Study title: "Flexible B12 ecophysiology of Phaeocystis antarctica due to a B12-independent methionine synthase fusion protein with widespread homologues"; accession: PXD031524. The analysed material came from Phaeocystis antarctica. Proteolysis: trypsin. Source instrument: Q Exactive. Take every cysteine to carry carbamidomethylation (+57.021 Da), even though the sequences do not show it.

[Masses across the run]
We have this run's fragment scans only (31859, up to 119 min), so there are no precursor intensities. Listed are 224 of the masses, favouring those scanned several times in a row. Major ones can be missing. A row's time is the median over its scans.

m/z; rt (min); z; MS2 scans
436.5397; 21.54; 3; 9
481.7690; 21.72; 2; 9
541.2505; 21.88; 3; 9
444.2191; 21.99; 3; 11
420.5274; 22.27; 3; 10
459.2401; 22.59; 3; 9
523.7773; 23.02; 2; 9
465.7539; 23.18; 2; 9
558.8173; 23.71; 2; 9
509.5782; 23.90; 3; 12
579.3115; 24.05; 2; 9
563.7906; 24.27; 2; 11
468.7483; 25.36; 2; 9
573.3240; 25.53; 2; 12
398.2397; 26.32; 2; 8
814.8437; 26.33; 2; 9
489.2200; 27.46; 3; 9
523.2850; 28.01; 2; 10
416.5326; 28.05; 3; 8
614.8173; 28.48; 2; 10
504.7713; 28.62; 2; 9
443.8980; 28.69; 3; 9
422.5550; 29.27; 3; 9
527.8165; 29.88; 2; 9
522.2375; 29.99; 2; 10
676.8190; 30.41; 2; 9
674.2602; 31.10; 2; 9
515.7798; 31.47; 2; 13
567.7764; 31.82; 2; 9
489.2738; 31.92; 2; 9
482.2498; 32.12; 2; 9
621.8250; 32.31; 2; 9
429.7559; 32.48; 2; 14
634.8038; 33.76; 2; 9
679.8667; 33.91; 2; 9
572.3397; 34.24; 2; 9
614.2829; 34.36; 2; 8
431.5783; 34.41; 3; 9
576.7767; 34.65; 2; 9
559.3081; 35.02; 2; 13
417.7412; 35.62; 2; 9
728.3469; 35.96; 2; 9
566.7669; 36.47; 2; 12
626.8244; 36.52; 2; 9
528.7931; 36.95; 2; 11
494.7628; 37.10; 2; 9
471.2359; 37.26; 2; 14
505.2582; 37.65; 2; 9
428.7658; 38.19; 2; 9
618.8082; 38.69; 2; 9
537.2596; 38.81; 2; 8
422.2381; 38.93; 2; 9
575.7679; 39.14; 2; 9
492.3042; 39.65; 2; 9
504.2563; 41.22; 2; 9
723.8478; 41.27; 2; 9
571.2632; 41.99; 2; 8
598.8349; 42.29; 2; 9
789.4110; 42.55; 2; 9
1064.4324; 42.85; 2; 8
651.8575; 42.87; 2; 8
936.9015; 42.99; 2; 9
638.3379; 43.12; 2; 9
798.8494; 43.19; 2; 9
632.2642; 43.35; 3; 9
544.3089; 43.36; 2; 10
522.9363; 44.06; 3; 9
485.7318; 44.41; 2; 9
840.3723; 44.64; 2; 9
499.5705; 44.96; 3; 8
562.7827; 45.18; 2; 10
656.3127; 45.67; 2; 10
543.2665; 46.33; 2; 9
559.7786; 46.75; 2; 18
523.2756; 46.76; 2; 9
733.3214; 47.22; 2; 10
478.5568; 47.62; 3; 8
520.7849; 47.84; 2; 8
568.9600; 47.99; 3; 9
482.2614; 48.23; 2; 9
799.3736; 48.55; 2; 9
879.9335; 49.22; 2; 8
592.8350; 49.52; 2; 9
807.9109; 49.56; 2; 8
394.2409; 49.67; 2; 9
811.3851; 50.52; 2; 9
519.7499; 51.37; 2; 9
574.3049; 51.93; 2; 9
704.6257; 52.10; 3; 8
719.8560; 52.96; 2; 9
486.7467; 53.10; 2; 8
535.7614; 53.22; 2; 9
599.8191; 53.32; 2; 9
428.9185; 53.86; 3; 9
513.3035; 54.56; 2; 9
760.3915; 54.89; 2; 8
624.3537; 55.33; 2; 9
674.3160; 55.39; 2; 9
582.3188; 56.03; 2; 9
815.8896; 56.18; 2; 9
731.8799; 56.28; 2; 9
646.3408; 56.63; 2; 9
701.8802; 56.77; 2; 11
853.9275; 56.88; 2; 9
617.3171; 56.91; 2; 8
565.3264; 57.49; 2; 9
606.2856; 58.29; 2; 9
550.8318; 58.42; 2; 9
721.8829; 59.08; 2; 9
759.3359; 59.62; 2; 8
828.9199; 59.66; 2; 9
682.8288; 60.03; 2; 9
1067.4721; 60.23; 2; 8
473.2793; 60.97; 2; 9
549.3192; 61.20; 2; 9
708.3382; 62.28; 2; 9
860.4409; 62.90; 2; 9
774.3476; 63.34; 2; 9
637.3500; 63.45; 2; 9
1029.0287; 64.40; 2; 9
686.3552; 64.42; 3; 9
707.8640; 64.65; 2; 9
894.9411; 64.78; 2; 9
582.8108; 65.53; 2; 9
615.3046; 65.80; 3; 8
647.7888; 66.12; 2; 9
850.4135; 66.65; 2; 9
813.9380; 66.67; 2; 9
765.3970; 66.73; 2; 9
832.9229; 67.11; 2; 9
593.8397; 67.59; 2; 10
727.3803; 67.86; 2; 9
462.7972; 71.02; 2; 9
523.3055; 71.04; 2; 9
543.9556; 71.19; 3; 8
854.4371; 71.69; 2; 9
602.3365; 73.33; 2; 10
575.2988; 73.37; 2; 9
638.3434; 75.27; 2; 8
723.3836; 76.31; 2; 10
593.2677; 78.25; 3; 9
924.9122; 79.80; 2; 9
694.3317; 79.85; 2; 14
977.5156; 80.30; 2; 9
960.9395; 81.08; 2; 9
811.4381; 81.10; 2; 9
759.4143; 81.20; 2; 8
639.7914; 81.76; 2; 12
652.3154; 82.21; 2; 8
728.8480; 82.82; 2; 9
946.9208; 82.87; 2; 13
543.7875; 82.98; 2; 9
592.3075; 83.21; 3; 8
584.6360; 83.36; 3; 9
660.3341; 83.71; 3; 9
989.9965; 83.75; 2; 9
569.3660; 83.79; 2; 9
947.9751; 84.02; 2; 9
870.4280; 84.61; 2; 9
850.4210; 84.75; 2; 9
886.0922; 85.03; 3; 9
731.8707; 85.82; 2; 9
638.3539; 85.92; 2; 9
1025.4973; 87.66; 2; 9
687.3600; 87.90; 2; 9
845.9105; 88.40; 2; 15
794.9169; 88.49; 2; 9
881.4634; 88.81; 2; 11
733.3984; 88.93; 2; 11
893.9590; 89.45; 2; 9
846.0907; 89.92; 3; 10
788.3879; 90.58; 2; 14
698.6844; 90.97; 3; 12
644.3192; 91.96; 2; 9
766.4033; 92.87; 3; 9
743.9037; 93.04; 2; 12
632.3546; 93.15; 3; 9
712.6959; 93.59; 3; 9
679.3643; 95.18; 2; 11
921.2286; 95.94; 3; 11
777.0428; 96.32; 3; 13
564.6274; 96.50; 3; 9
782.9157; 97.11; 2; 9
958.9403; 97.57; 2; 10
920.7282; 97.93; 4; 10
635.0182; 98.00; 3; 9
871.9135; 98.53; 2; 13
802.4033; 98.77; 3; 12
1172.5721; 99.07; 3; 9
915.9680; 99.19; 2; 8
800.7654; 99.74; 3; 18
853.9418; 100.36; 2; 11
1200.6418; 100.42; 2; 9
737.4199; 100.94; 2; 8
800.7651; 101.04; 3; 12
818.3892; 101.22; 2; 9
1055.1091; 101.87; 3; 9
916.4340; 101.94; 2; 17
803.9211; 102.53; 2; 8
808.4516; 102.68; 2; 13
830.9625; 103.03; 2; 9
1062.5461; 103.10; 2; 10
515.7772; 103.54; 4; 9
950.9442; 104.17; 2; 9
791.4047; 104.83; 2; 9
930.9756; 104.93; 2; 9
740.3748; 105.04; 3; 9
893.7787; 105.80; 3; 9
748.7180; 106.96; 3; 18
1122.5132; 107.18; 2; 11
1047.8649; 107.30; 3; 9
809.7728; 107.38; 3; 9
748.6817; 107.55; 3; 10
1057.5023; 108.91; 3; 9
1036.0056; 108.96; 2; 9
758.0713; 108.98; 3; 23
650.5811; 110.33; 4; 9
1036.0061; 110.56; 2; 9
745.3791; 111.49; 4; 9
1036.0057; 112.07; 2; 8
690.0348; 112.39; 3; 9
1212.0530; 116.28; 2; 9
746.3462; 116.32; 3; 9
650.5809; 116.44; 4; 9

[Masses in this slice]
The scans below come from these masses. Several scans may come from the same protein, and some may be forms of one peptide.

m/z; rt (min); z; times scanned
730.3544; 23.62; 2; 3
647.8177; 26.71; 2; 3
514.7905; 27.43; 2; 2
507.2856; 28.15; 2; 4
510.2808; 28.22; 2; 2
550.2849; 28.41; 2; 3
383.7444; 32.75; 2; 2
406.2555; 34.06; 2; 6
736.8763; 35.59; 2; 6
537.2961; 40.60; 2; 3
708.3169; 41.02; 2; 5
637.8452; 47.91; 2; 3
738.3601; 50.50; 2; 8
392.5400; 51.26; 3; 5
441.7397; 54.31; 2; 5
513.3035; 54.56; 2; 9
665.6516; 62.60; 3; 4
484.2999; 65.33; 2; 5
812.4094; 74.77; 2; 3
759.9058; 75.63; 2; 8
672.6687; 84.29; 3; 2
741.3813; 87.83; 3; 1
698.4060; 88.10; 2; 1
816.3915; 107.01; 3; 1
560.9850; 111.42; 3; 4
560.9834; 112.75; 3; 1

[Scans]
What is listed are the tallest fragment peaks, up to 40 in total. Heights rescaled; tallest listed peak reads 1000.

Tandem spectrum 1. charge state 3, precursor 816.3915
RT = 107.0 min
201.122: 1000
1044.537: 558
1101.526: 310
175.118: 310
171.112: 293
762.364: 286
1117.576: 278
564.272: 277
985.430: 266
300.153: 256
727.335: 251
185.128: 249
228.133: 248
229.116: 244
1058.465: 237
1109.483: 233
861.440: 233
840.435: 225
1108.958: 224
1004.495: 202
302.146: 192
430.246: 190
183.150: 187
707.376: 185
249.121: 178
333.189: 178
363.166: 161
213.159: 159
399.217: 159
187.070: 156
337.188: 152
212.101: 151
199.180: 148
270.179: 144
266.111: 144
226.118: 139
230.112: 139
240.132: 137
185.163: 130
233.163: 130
Annotation:
- y6+, 564.272
- y7+, 727.335
- y8+, 840.435
- y11+, 1101.526
- b2+, 187.070
- b3+, 300.153
- b4+, 399.217
- int. ATG-H2O, 212.101
- int. ATG, 230.112
Shortlist: {"ADLVDTNGAGDAFVGGFLYGMATGK": "90%"}
Protein: Adenosine kinase (PANT1444_LOCUS18056, A0A7S0HYE6)

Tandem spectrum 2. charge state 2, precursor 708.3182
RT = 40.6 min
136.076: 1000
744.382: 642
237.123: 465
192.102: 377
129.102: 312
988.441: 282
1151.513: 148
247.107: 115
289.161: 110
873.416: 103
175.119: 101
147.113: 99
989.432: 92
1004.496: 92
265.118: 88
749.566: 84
Annotation:
- y1+, 175.119
- y2+, 289.161
- y6+, 744.382
- y7+, 873.416
- y8+, 988.441
- y9+, 1151.513
- b2+, 265.118
- b2-H2O+, 247.107
- a2+, 237.123
- Imm-Y, 136.076
Shortlist: {"YTYDEPMQVNR": "99%"}
Protein: Proteasome subunit alpha type (PANT1444_LOCUS8122, A0A7S0EGJ9)

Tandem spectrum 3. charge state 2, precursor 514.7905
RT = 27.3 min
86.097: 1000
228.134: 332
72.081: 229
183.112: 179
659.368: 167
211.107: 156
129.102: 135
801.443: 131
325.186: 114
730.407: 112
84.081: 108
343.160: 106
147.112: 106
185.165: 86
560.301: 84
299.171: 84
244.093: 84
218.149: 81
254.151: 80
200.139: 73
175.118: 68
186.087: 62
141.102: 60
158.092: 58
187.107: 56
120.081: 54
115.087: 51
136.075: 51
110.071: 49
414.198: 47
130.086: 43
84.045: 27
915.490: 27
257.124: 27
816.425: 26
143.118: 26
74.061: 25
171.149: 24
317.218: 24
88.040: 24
Annotation:
- y1+, 147.112
- y2+, 218.149
- y3+, 317.218
- y5+, 560.301
- y6+, 659.368
- y7+, 730.407
- y8+, 801.443
- y9+, 915.490
- b2+, 228.134
- b3+, 299.171
- y1-H2O+, 129.102
- y1-NH3+, 130.086
- b2-NH3+, 211.107
- a2+, 200.139
- int. NA-CO, 158.092
- int. NA, 186.087
- int. NE, 244.093
- int. NAA, 257.124
- int. VNE, 343.160
- int. AVNE, 414.198
- Imm-V, 72.081
- Imm-E-H2O, 84.045
- Imm-K-NH3, 84.081
- Imm-L/I, 86.097
Shortlist: {"LNAAVNEVAK": "99%"}
Protein: glycine--tRNA ligase (PANT1444_LOCUS16944, A0A7S0HU55)

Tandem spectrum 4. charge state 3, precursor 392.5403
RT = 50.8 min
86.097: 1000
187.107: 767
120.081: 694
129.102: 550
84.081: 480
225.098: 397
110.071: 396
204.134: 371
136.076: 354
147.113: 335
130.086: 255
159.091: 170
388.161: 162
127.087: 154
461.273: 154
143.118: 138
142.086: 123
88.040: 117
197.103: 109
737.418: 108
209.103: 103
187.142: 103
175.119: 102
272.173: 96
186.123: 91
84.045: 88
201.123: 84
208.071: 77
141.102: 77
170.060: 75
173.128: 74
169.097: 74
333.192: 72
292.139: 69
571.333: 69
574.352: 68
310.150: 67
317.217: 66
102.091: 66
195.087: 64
Annotation:
- y1+, 147.113
- y2+, 204.134
- y3+, 317.217
- y5+, 461.273
- y6+, 574.352
- y7+, 737.418
- y1-H2O+, 129.102
- y1-NH3+, 130.086
- y2-H2O+, 186.123
- a1+, 88.040
- a2+, 187.107
- int. SI-CO, 173.128
- int. SH-CO, 197.103
- int. SI, 201.123
- int. SH, 225.098
- int. SHY, 388.161
- Imm-K-NH3, 84.081
- Imm-L/I, 86.097
- Imm-H, 110.071
- Imm-Y, 136.076
Shortlist: {"DVSHYIGSIGK": "99%"}
Protein: Adenosine kinase (PANT1444_LOCUS18056, A0A7S0HYE6)

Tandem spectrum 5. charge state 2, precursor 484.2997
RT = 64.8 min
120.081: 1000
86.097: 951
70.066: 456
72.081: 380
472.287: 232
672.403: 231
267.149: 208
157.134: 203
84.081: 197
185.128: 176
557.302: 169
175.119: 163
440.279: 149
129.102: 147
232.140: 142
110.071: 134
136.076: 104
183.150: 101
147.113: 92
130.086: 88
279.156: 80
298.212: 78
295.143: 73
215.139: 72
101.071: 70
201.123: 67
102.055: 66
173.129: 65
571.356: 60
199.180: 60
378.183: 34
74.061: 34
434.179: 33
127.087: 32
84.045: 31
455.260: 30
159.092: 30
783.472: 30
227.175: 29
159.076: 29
Annotation:
- y1+, 175.119
- y2+, 232.140
- y5+, 557.302
- y5++, 279.156
- y7+, 783.472
- b2+, 185.128
- b3+, 298.212
- a2+, 157.134
- Imm-P, 70.066
- Imm-L/I, 86.097
Shortlist: {"AIILPLDGR": "99%"}
Protein: glycine--tRNA ligase (PANT1444_LOCUS16944, A0A7S0HU55)

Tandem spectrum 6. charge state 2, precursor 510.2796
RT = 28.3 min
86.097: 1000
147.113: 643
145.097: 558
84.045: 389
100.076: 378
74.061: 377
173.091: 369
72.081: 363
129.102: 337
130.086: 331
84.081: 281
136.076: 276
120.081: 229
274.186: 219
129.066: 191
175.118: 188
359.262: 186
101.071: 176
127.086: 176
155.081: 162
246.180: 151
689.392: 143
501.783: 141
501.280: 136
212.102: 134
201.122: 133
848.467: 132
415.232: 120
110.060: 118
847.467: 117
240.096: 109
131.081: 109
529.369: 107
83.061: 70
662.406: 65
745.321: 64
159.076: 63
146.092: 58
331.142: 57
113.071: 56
Annotation:
- y1+, 147.113
- y2+, 246.180
- y3+, 359.262
- y5+, 529.369
- y6+, 689.392
- y8+, 847.467
- b2+, 173.091
- y1-H2O+, 129.102
- y1-NH3+, 130.086
- y8-H2O++, 415.232
- b2-H2O+, 155.081
- b3-H2O+, 212.102
- a2+, 145.097
- int. TG-CO, 131.081
- int. TG, 159.076
- int. CAV, 331.142
- Imm-V, 72.081
- Imm-T, 74.061
- Imm-K-NH3, 84.081
- Imm-L/I, 86.097
Shortlist: {"ATGTCAVLVK": "99%"}
Protein: Adenosine kinase (PANT1444_LOCUS18056, A0A7S0HYE6)

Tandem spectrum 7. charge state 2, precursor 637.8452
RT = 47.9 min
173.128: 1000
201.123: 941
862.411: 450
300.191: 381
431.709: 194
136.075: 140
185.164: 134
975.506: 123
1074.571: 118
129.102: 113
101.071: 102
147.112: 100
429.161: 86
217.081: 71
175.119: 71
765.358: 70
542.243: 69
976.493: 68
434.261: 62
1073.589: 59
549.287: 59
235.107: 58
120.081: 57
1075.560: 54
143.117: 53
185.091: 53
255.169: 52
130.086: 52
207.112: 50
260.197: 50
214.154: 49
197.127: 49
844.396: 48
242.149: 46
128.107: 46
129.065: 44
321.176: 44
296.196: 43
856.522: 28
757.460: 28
Annotation:
- y1+, 147.112
- y3+, 321.176
- y4+, 434.261
- y5+, 549.287
- y7+, 765.358
- y8+, 862.411
- y8++, 431.709
- y9+, 975.506
- y10+, 1074.571
- b2+, 201.123
- b3+, 300.191
- y1-H2O+, 129.102
- y1-NH3+, 130.086
- y8-H2O+, 844.396
- a2+, 173.128
- int. PS, 185.091
- int. SE, 217.081
- int. PSED, 429.161
- int. PSEDL, 542.243
Shortlist: {"TVVLPSEDLSSK": "99%"}
Protein: Ribosomal protein (PANT1444_LOCUS17041, A0A7S0F5E8)

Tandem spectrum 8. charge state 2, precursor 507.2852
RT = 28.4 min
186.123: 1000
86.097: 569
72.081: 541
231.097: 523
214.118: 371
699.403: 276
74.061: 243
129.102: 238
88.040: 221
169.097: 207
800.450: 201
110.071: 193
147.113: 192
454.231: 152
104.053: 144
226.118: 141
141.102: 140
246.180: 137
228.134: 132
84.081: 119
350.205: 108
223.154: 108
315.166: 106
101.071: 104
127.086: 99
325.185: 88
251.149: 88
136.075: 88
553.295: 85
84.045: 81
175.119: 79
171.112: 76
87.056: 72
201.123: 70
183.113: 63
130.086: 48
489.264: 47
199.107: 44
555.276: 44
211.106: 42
Annotation:
- y1+, 147.113
- y2+, 246.180
- y6+, 699.403
- y6++, 350.205
- y7+, 800.450
- b2+, 214.118
- b3+, 315.166
- y1-H2O+, 129.102
- y1-NH3+, 130.086
- a1+, 87.056
- a2+, 186.123
- int. TP-CO, 171.112
- int. VT-H2O, 183.113
- int. TP, 199.107
- int. VT, 201.123
- int. PQ, 226.118
- int. QV, 228.134
- int. PQV, 325.185
- int. PQVE, 454.231
- int. PQVEV, 553.295
- Imm-V, 72.081
- Imm-T, 74.061
- Imm-E-H2O, 84.045
- Imm-K-NH3, 84.081
- Imm-Q, 101.071
Shortlist: {"NVTPQVEVK": "99%"}
Protein: Ribosomal protein S7 (rps7, G9FI85)

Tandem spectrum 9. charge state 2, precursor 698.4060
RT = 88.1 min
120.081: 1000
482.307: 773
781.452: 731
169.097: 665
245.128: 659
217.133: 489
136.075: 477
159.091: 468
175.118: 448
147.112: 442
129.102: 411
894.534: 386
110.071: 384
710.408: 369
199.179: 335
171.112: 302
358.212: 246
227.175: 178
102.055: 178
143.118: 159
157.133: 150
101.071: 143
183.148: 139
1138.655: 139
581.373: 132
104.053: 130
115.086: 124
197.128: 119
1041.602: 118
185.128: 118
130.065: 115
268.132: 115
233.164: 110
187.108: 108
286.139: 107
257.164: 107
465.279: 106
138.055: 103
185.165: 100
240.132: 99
Annotation:
- y1+, 175.118
- y4+, 482.307
- y5+, 581.373
- y6+, 710.408
- y7+, 781.452
- y8+, 894.534
- y9+, 1041.602
- y10+, 1138.655
- b2+, 187.108
- y4-NH3+, 465.279
- b2-H2O+, 169.097
- b3-H2O+, 240.132
- int. LA-CO, 157.133
- int. LA, 185.128
- int. VP, 197.128
- int. PF-CO, 217.133
- int. PF, 245.128
- int. PFL, 358.212
- Imm-E, 102.055
- Imm-F, 120.081
Shortlist: {"VSAPFLAEVPPLR": "99%"}
Protein: Adenosine kinase (PANT1444_LOCUS18056, A0A7S0HYE6)

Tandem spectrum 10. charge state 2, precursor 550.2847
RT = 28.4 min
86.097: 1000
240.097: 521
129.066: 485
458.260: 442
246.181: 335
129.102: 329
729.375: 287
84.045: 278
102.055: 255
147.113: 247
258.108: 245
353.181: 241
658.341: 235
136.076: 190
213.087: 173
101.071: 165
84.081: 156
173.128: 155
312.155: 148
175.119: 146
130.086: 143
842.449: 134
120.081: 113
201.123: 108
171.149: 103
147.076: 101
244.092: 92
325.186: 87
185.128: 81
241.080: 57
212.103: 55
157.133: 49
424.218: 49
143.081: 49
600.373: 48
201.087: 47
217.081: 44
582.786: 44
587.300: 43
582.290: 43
Annotation:
- y1+, 147.113
- y2+, 246.181
- y4+, 458.260
- y5+, 587.300
- y6+, 658.341
- y7+, 729.375
- b2+, 258.108
- y1-H2O+, 129.102
- y1-NH3+, 130.086
- b2-H2O+, 240.097
- b2-NH3+, 241.080
- b3-H2O+, 353.181
- b4-H2O+, 424.218
- a1+, 102.055
- int. AA, 143.081
- int. LA-CO, 157.133
- int. LA, 185.128
- int. AE, 201.087
- int. PD, 213.087
- int. PDV, 312.155
- Imm-E-H2O, 84.045
- Imm-K-NH3, 84.081
- Imm-L/I, 86.097
- Imm-Q, 101.071
Shortlist: {"EQLAAEPDVK": "99%"}
Protein: glycine--tRNA ligase (PANT1444_LOCUS16944, A0A7S0HU55)

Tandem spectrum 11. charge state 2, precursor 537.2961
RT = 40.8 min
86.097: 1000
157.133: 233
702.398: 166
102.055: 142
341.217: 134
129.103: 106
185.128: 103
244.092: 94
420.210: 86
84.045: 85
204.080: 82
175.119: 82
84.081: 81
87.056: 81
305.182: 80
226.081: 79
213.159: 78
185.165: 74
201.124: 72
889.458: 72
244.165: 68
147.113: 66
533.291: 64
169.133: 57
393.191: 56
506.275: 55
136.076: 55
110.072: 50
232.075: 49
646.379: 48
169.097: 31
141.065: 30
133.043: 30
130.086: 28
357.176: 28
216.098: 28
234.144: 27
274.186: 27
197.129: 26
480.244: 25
Annotation:
- y1+, 147.113
- y2+, 234.144
- y3+, 305.182
- y4+, 420.210
- y5+, 533.291
- y6+, 646.379
- y8+, 889.458
- b2+, 185.128
- y1-H2O+, 129.103
- y1-NH3+, 130.086
- a2+, 157.133
- int. NE-CO, 216.098
- int. NE-H2O, 226.081
- int. NE, 244.092
- int. NEL, 357.176
- Imm-E-H2O, 84.045
- Imm-K-NH3, 84.081
- Imm-L/I, 86.097
- Imm-N, 87.056
- Imm-E, 102.055
Shortlist: {"LANELIDASK": "99%"}
Protein: Ribosomal protein S7 (rps7, G9FI85)

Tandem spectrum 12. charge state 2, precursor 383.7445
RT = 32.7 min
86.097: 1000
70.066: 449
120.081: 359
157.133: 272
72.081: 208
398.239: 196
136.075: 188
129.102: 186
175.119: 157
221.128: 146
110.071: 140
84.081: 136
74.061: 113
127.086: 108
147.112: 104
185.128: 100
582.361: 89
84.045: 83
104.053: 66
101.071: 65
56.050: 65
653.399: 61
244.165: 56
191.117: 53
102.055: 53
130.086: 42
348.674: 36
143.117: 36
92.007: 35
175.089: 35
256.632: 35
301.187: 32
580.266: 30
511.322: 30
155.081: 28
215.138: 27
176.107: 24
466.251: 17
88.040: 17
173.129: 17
Annotation:
- y1+, 147.112
- y2+, 244.165
- y3+, 301.187
- y4+, 398.239
- y5+, 511.322
- y6+, 582.361
- y7+, 653.399
- b2+, 185.128
- y1-H2O+, 129.102
- y1-NH3+, 130.086
- a2+, 157.133
- int. PG-CO, 127.086
- int. PG, 155.081
- Imm-P, 70.066
- Imm-K-NH3, 84.081
- Imm-L/I, 86.097
Shortlist: {"LAALPGPK": "99%"}
Protein: Adenosine kinase (PANT1444_LOCUS18056, A0A7S0HYE6)

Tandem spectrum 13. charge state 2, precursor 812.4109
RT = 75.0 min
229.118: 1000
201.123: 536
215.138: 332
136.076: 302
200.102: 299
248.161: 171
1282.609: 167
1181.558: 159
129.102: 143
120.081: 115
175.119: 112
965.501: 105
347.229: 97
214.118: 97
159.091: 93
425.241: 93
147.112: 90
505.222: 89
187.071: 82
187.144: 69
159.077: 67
Annotation: no ion series assigned
Shortlist: no peptide assigned

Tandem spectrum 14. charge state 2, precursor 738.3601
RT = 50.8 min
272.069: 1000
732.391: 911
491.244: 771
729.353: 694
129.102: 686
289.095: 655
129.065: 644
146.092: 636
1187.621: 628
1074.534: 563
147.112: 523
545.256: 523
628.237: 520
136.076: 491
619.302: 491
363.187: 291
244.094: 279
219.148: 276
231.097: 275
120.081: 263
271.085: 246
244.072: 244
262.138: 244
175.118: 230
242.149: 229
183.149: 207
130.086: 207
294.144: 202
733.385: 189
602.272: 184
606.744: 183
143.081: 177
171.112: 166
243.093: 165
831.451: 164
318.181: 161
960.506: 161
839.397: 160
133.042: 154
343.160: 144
Annotation:
- y1+, 147.112
- y2+, 262.138
- y3+, 363.187
- y5+, 491.244
- y6+, 619.302
- y7+, 732.391
- y8+, 831.451
- y9+, 960.506
- y10+, 1074.534
- y11+, 1187.621
- b2+, 289.095
- y1-H2O+, 129.102
- y1-NH3+, 130.086
- y6-NH3+, 602.272
- b2-H2O+, 271.085
- b2-NH3+, 272.069
- b5-NH3+, 628.237
- b7-H2O+, 839.397
- prec-H2O++, 729.353
- int. GA, 129.065
- int. LQ, 242.149
- int. NE, 244.094
- int. NEV, 343.160
- Imm-C(cam), 133.042
Shortlist: {"QCINEVLQGATDK": "99%"}
Protein: Ribosomal protein (PANT1444_LOCUS17041, A0A7S0F5E8)

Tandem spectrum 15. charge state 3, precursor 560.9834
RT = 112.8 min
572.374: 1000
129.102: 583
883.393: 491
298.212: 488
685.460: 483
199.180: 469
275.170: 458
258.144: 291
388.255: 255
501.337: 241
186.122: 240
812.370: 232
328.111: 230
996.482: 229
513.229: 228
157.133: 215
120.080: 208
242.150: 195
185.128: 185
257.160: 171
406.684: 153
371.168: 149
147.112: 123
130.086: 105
Annotation:
- y1+, 147.112
- y2+, 275.170
- y3+, 388.255
- y4+, 501.337
- y5+, 572.374
- y6+, 685.460
- b2+, 186.122
- b5+, 513.229
- b7++, 371.168
- b8+, 812.370
- b8++, 406.684
- b9+, 883.393
- b10+, 996.482
- y1-H2O+, 129.102
- y1-NH3+, 130.086
- y2-H2O+, 257.160
- y2-NH3+, 258.144
- int. AL-CO, 157.133
- int. AL, 185.128
- int. LQ, 242.150
- int. ALI, 298.212
- int. PDD, 328.111
Shortlist: {"GKPDDPMAALIALLQK": "99%"}
Protein: glycine--tRNA ligase (PANT1444_LOCUS16944, A0A7S0HU55)

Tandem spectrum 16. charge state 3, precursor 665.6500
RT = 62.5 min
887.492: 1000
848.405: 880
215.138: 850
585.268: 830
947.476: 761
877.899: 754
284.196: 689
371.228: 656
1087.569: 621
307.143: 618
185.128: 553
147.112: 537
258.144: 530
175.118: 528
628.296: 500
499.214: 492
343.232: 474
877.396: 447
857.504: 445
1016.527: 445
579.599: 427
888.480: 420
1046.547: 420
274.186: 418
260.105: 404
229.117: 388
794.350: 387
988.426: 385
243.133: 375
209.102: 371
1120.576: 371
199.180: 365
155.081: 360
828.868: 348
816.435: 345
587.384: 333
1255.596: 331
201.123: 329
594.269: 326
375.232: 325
Annotation:
- y1+, 147.112
- y2+, 307.143
- y4+, 594.269
- y6+, 794.350
- y8+, 988.426
- y11+, 1255.596
- y11++, 628.296
- y15++, 828.868
- y16++, 877.396
- y16+++, 585.268
- int. PGTQD, 499.214
- y16++ 13C, 877.899
Shortlist: {"AGLPGTQDGPLGHAETWCK": "90%"}
Protein: fructose-bisphosphate aldolase (PANT1444_LOCUS10603, A0A7S0EM56)

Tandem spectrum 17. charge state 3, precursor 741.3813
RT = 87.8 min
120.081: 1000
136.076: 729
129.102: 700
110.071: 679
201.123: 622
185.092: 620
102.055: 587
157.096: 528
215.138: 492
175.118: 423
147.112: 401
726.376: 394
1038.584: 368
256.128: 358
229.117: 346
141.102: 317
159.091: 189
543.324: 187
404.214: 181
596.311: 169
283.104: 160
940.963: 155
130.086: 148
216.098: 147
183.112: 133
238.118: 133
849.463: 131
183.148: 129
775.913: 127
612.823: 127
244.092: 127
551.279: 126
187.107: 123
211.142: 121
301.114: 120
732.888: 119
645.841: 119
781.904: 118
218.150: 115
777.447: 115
Annotation: no ion series assigned
Shortlist: unassigned

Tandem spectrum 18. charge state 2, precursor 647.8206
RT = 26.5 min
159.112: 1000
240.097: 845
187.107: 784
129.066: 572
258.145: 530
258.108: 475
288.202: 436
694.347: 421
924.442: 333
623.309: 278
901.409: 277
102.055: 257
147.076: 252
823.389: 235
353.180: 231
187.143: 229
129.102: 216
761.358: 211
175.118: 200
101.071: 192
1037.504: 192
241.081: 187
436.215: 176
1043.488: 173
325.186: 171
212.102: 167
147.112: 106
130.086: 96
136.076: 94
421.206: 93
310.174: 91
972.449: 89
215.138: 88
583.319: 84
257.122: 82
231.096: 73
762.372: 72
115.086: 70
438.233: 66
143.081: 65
Annotation:
- y1+, 147.112
- y2+, 310.174
- y3+, 438.233
- y5+, 623.309
- y6+, 694.347
- y7+, 823.389
- y8+, 924.442
- b2+, 258.108
- y1-H2O+, 129.102
- y1-NH3+, 130.086
- y3-NH3+, 421.206
- b2-H2O+, 240.097
- b2-NH3+, 241.081
- b3-H2O+, 353.180
- a1+, 102.055
- int. AGQ, 257.122
- Imm-Q, 101.071
- Imm-Y, 136.076
Shortlist: {"EQLTEAGQQYK": "90%"}
Protein: glycine--tRNA ligase (PANT1444_LOCUS16944, A0A7S0HU55)

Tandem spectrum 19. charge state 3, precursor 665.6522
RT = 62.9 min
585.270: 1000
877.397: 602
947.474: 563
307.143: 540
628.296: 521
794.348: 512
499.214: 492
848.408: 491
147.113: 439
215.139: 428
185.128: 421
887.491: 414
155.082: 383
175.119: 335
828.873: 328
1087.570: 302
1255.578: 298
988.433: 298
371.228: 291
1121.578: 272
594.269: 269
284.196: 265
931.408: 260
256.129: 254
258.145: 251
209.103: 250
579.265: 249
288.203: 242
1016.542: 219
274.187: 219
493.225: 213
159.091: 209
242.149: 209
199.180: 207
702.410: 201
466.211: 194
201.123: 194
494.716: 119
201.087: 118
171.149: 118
The same precursor as scan 16 and at about the same time. Recurring here: scan 16's y4+, y6+, y8+, y11+, y11++, y15++, y16++ and y16+++.
Annotation:
- y1+, 147.113
- y2+, 307.143
- y3+, 493.225
- y4+, 594.269
- y6+, 794.348
- y7+, 931.408
- y7++, 466.211
- y8+, 988.433
- y8++, 494.716
- y11+, 1255.578
- y11++, 628.296
- y15++, 828.873
- y16++, 877.397
- y16+++, 585.270
- b3+, 242.149
- int. PGT, 256.129
- int. PGTQD, 499.214
- Imm-W, 159.091
Shortlist: {"AGLPGTQDGPLGHAETWCK": "99%"}
Protein: fructose-bisphosphate aldolase (PANT1444_LOCUS10603, A0A7S0EM56)

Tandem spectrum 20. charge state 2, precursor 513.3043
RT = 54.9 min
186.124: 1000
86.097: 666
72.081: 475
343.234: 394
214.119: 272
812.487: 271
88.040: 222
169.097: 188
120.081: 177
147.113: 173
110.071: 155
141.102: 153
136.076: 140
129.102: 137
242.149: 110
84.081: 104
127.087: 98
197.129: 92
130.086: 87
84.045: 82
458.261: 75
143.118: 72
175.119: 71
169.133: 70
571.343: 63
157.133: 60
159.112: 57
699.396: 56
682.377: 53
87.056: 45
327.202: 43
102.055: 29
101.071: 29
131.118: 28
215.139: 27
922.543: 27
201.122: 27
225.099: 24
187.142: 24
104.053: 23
Annotation:
- y1+, 147.113
- y3+, 343.234
- y4+, 458.261
- y5+, 571.343
- y6+, 699.396
- y7+, 812.487
- b2+, 214.119
- b3+, 327.202
- y1-H2O+, 129.102
- y1-NH3+, 130.086
- y6-NH3+, 682.377
- a1+, 87.056
- a2+, 186.124
- int. PV-CO, 169.133
- int. PV, 197.129
- int. LQ, 242.149
- Imm-V, 72.081
- Imm-Q-NH3, 84.045
- Imm-K-NH3, 84.081
- Imm-L/I, 86.097
- Imm-D, 88.040
- Imm-Q, 101.071
Shortlist: {"NVLQIDPVK": "99%"}
Protein: fructose-bisphosphate aldolase (PANT1444_LOCUS10603, A0A7S0EM56)

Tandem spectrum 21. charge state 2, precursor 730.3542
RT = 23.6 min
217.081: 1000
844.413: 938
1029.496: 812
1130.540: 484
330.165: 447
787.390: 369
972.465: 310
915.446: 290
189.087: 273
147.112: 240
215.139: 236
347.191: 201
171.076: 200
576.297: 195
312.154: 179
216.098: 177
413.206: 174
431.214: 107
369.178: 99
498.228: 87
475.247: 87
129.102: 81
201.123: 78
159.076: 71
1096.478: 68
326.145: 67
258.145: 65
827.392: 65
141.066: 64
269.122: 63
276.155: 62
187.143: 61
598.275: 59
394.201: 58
Annotation:
- y1+, 147.112
- y2+, 276.155
- y3+, 347.191
- y4+, 475.247
- y5+, 576.297
- y7+, 787.390
- y7++, 394.201
- y8+, 844.413
- y9+, 915.446
- y10+, 972.465
- y11+, 1029.496
- y12+, 1130.540
- b2+, 217.081
- b3+, 330.165
- b4+, 431.214
- y1-H2O+, 129.102
- y2-H2O+, 258.145
- y8-NH3+, 827.392
- b3-H2O+, 312.154
- b4-H2O+, 413.206
- b7-H2O+, 598.275
- b12-NH3+, 1096.478
- a2+, 189.087
- int. TG-H2O, 141.066
- int. TG, 159.076
- int. LT-CO, 187.143
- int. LT, 215.139
- int. NT, 216.098
- int. GPN, 269.122
Shortlist: {"TDLTGGAGPNTQAEK": "99%"}
Protein: AAA ATPase AAA+ lid domain-containing protein (PANT1444_LOCUS8167, A0A7S0EFT2)

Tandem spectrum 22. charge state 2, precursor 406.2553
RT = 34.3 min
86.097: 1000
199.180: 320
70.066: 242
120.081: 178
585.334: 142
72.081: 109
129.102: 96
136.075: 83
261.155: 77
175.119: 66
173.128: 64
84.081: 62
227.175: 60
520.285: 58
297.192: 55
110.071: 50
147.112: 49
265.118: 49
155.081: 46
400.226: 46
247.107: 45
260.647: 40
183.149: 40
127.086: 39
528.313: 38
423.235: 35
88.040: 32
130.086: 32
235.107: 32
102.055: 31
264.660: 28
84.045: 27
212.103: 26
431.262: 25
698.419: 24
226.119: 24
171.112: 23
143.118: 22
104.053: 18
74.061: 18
Annotation:
- y1+, 147.112
- y2+, 261.155
- y4+, 431.262
- y5+, 528.313
- y5++, 264.660
- y6+, 585.334
- y7+, 698.419
- b2+, 227.175
- y1-H2O+, 129.102
- y1-NH3+, 130.086
- a2+, 199.180
- int. GP-CO, 127.086
- int. LG-CO, 143.118
- int. GP, 155.081
- int. LG, 171.112
- int. GPG, 212.103
- Imm-P, 70.066
- Imm-K-NH3, 84.081
- Imm-L/I, 86.097
Shortlist: {"LLGPGLNK": "99%"}
Protein: Ribosomal protein (PANT1444_LOCUS17041, A0A7S0F5E8)

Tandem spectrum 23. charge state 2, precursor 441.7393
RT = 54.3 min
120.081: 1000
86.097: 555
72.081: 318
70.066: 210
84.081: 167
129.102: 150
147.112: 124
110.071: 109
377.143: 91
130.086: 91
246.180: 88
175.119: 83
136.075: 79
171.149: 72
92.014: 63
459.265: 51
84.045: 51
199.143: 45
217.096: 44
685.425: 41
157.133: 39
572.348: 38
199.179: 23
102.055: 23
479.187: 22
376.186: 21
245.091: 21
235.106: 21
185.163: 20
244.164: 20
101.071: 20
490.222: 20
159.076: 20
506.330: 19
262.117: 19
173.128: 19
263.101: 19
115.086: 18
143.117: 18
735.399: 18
Annotation:
- y1+, 147.112
- y2+, 246.180
- y4+, 506.330
- y6+, 735.399
- b2+, 262.117
- b3+, 377.143
- y1-H2O+, 129.102
- y1-NH3+, 130.086
- b2-NH3+, 245.091
- int. DF-CO, 235.106
- int. DF, 263.101
- int. DFI, 376.186
- Imm-V, 72.081
- Imm-K-NH3, 84.081
- Imm-L/I, 86.097
- Imm-F, 120.081
Shortlist: {"FNDFIVK": "98%"}
Protein: glycine--tRNA ligase (PANT1444_LOCUS16944, A0A7S0HU55)

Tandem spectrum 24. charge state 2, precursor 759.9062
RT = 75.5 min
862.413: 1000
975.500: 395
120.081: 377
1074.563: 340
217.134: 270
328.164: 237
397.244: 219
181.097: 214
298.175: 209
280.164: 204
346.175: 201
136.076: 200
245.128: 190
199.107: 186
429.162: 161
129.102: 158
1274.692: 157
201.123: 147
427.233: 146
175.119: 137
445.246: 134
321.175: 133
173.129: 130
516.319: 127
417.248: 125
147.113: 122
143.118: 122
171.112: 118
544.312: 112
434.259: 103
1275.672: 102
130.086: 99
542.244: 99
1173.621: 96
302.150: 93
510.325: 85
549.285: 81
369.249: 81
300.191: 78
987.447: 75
Compared with scan 7, this peptide measures about 244.12 Da heavier. Shared peaks include scan 7's y1+, y3+, y4+, y5+, y8+, y9+ and y10+. Shifted by that mass: that scan's b2+ to 445.246 (b4+ here), b3+ to 544.312 (b5+ here).
Annotation:
- y1+, 147.113
- y3+, 321.175
- y4+, 434.259
- y5+, 549.285
- y8+, 862.413
- y9+, 975.500
- y10+, 1074.563
- y11+, 1173.621
- y12+, 1274.692
- b2+, 245.128
- b3+, 346.175
- b4+, 445.246
- b5+, 544.312
- y1-H2O+, 129.102
- y1-NH3+, 130.086
- b3-H2O+, 328.164
- b4-H2O+, 427.233
- a2+, 217.134
- a4+, 417.248
- a5+, 516.319
- int. PT-CO, 171.112
- int. TV-CO, 173.129
- int. PT-H2O, 181.097
- int. PT, 199.107
- int. TV, 201.123
- int. PTV-H2O, 280.164
- int. PTV, 298.175
- int. TVV, 300.191
- int. PTVV, 397.244
- int. PSED, 429.162
- int. PTVVL, 510.325
- int. PSEDL, 542.244
- Imm-F, 120.081
Shortlist: {"FPTVVLPSEDLSSK": "99%"}
Protein: Ribosomal protein (PANT1444_LOCUS17041, A0A7S0F5E8)

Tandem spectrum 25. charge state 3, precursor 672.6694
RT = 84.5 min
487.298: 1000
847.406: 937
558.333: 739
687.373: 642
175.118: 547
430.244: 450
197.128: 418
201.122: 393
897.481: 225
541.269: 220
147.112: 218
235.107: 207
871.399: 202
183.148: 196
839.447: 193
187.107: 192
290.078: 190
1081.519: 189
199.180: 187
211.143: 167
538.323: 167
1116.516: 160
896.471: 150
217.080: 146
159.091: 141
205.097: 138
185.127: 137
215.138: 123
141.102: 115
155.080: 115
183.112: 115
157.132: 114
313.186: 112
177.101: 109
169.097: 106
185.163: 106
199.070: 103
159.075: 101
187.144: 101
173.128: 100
Annotation:
- y1+, 175.118
- y5+, 487.298
- y6+, 558.333
- y7+, 687.373
- y8+, 847.406
- b2+, 197.128
- b5+, 538.323
- b8+, 839.447
- b9+, 896.471
- int. AI-CO, 157.132
- int. AI, 185.127
- int. CE, 290.078
- int. AGAI, 313.186
Shortlist: {"VPVLETAEGCICEAGAIAR": "99%"}
Protein: Elongation factor 1-gamma (PANT1444_LOCUS3421, A0A7S0E794)

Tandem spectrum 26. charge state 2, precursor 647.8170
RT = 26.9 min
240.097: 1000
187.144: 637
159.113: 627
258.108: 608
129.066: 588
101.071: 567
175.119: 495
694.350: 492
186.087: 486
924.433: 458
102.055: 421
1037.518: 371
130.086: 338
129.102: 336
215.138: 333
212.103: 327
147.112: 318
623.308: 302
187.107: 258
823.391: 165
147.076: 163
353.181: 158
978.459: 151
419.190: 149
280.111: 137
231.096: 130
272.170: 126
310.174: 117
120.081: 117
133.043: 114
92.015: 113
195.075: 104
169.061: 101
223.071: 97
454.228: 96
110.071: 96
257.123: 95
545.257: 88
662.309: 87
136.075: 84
Same precursor as scan 18 and at about the same time. Recurring here: that scan's b2+, y1+, y2+, y5+, y6+, y7+ and y8+.
Annotation:
- y1+, 147.112
- y2+, 310.174
- y5+, 623.308
- y6+, 694.350
- y7+, 823.391
- y8+, 924.433
- y9+, 1037.518
- b2+, 258.108
- y1-H2O+, 129.102
- y1-NH3+, 130.086
- b2-H2O+, 240.097
- b3-H2O+, 353.181
- b4-H2O+, 454.228
- a1+, 102.055
- int. AG, 129.066
- int. GQ, 186.087
- int. LT-CO, 187.144
- int. LT, 215.138
- int. TE, 231.096
- int. QQ, 257.123
- Imm-Q, 101.071
- Imm-Y, 136.075
Shortlist: {"EQLTEAGQQYK": "99%"}
Protein: glycine--tRNA ligase (PANT1444_LOCUS16944, A0A7S0HU55)

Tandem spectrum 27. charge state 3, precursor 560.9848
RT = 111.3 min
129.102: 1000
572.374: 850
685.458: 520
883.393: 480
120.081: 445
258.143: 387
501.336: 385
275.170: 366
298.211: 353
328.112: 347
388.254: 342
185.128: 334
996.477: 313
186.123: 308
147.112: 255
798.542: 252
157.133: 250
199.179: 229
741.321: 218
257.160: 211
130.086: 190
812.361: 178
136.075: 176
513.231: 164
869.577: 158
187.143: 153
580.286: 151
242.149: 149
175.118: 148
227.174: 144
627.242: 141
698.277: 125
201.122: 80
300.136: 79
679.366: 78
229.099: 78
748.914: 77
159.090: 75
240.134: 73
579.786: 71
The same precursor as scan 15. Shared peaks include scan 15's b9+, b10+, y1+, y2+, y3+, y4+, y5+ and y6+.
Annotation:
- y1+, 147.112
- y2+, 275.170
- y3+, 388.254
- y4+, 501.336
- y5+, 572.374
- y6+, 685.458
- y7+, 798.542
- y8+, 869.577
- b2+, 186.123
- b5+, 513.231
- b7+, 741.321
- b8+, 812.361
- b9+, 883.393
- b10+, 996.477
- y1-H2O+, 129.102
- y1-NH3+, 130.086
- y2-H2O+, 257.160
- y2-NH3+, 258.143
- int. AL-CO, 157.133
- int. AL, 185.128
- int. LI-CO, 199.179
- int. LI, 227.174
- int. PM, 229.099
- int. LQ, 242.149
- int. ALI, 298.211
- int. PMA, 300.136
- int. PDD, 328.112
- int. PDDPMA, 627.242
Shortlist: {"GKPDDPMAALIALLQK": "99%"}
Protein: glycine--tRNA ligase (PANT1444_LOCUS16944, A0A7S0HU55)

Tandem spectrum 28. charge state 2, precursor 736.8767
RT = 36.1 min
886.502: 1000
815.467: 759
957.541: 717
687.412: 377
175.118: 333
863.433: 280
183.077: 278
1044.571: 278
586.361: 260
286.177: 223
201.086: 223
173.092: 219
Annotation:
- y1+, 175.118
- y5+, 586.361
- y6+, 687.412
- y7+, 815.467
- y8+, 886.502
- y9+, 957.541
- y10+, 1044.571
- b2+, 201.086
- b2-H2O+, 183.077
- a2+, 173.092
- int. TAL, 286.177
Shortlist: {"EANNSAAQTALLNR": "99%"}
Protein: fructose-bisphosphate aldolase (PANT1444_LOCUS10603, A0A7S0EM56)

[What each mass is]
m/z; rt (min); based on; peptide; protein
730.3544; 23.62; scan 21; TDLTGGAGPNTQAEK; AAA ATPase AAA+ lid domain-containing protein (A0A7S0EFT2)
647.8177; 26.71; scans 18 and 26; EQLTEAGQQYK; glycine--tRNA ligase (A0A7S0HU55)
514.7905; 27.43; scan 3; LNAAVNEVAK; glycine--tRNA ligase (A0A7S0HU55)
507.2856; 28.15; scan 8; NVTPQVEVK; rps7
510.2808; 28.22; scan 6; ATGTCAVLVK; Adenosine kinase (A0A7S0HYE6)
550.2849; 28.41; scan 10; EQLAAEPDVK; glycine--tRNA ligase (A0A7S0HU55)
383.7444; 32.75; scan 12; LAALPGPK; Adenosine kinase (A0A7S0HYE6)
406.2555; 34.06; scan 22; LLGPGLNK; Ribosomal protein (A0A7S0F5E8)
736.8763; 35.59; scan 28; EANNSAAQTALLNR; fructose-bisphosphate aldolase (A0A7S0EM56)
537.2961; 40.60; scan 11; LANELIDASK; rps7
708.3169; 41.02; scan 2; YTYDEPMQVNR; Proteasome subunit alpha type (A0A7S0EGJ9)
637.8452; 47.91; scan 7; TVVLPSEDLSSK; Ribosomal protein (A0A7S0F5E8)
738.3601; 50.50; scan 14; QCINEVLQGATDK; Ribosomal protein (A0A7S0F5E8)
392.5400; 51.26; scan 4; DVSHYIGSIGK; Adenosine kinase (A0A7S0HYE6)
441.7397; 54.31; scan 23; FNDFIVK; glycine--tRNA ligase (A0A7S0HU55)
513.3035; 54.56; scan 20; NVLQIDPVK; fructose-bisphosphate aldolase (A0A7S0EM56)
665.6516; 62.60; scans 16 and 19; AGLPGTQDGPLGHAETWCK; fructose-bisphosphate aldolase (A0A7S0EM56)
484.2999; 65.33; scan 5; AIILPLDGR; glycine--tRNA ligase (A0A7S0HU55)
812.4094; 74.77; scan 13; not assigned; -
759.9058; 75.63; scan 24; FPTVVLPSEDLSSK; Ribosomal protein (A0A7S0F5E8)
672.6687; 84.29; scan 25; VPVLETAEGCICEAGAIAR; Elongation factor 1-gamma (A0A7S0E794)
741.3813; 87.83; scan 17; not assigned; -
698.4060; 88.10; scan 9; VSAPFLAEVPPLR; Adenosine kinase (A0A7S0HYE6)
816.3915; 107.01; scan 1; ADLVDTNGAGDAFVGGFLYGMATGK; Adenosine kinase (A0A7S0HYE6)
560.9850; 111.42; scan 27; GKPDDPMAALIALLQK; glycine--tRNA ligase (A0A7S0HU55)
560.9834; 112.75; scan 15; GKPDDPMAALIALLQK; glycine--tRNA ligase (A0A7S0HU55)

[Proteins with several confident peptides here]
- Scans 1, 4, 6, 9 and 12: 5 peptides of Adenosine kinase (PANT1444_LOCUS18056, A0A7S0HYE6). These scans cover residues 58-68, 95-104, 175-187, 228-235 and 274-298 of its 332 residues.
- Scans 3, 5, 10, 15, 18, 23, 26 and 27: 6 peptides of glycine--tRNA ligase (PANT1444_LOCUS16944, A0A7S0HU55). These scans cover residues 105-111, 288-297, 542-550, 566-576 and 686-711 of its 712 residues.
- Scans 7, 14, 22 and 24: 4 peptides of Ribosomal protein (PANT1444_LOCUS17041, A0A7S0F5E8). These scans cover residues 24-36, 135-142 and 146-159 of its 229 residues.
- Scans 8 and 11: 2 peptides of Ribosomal protein S7 (rps7, G9FI85). These scans cover residues 68-76 and 120-129 of its 156 residues.
- Scans 16, 19, 20 and 28: 3 peptides of fructose-bisphosphate aldolase (PANT1444_LOCUS10603, A0A7S0EM56). These scans cover residues 130-148, 172-180 and 346-359 of its 392 residues.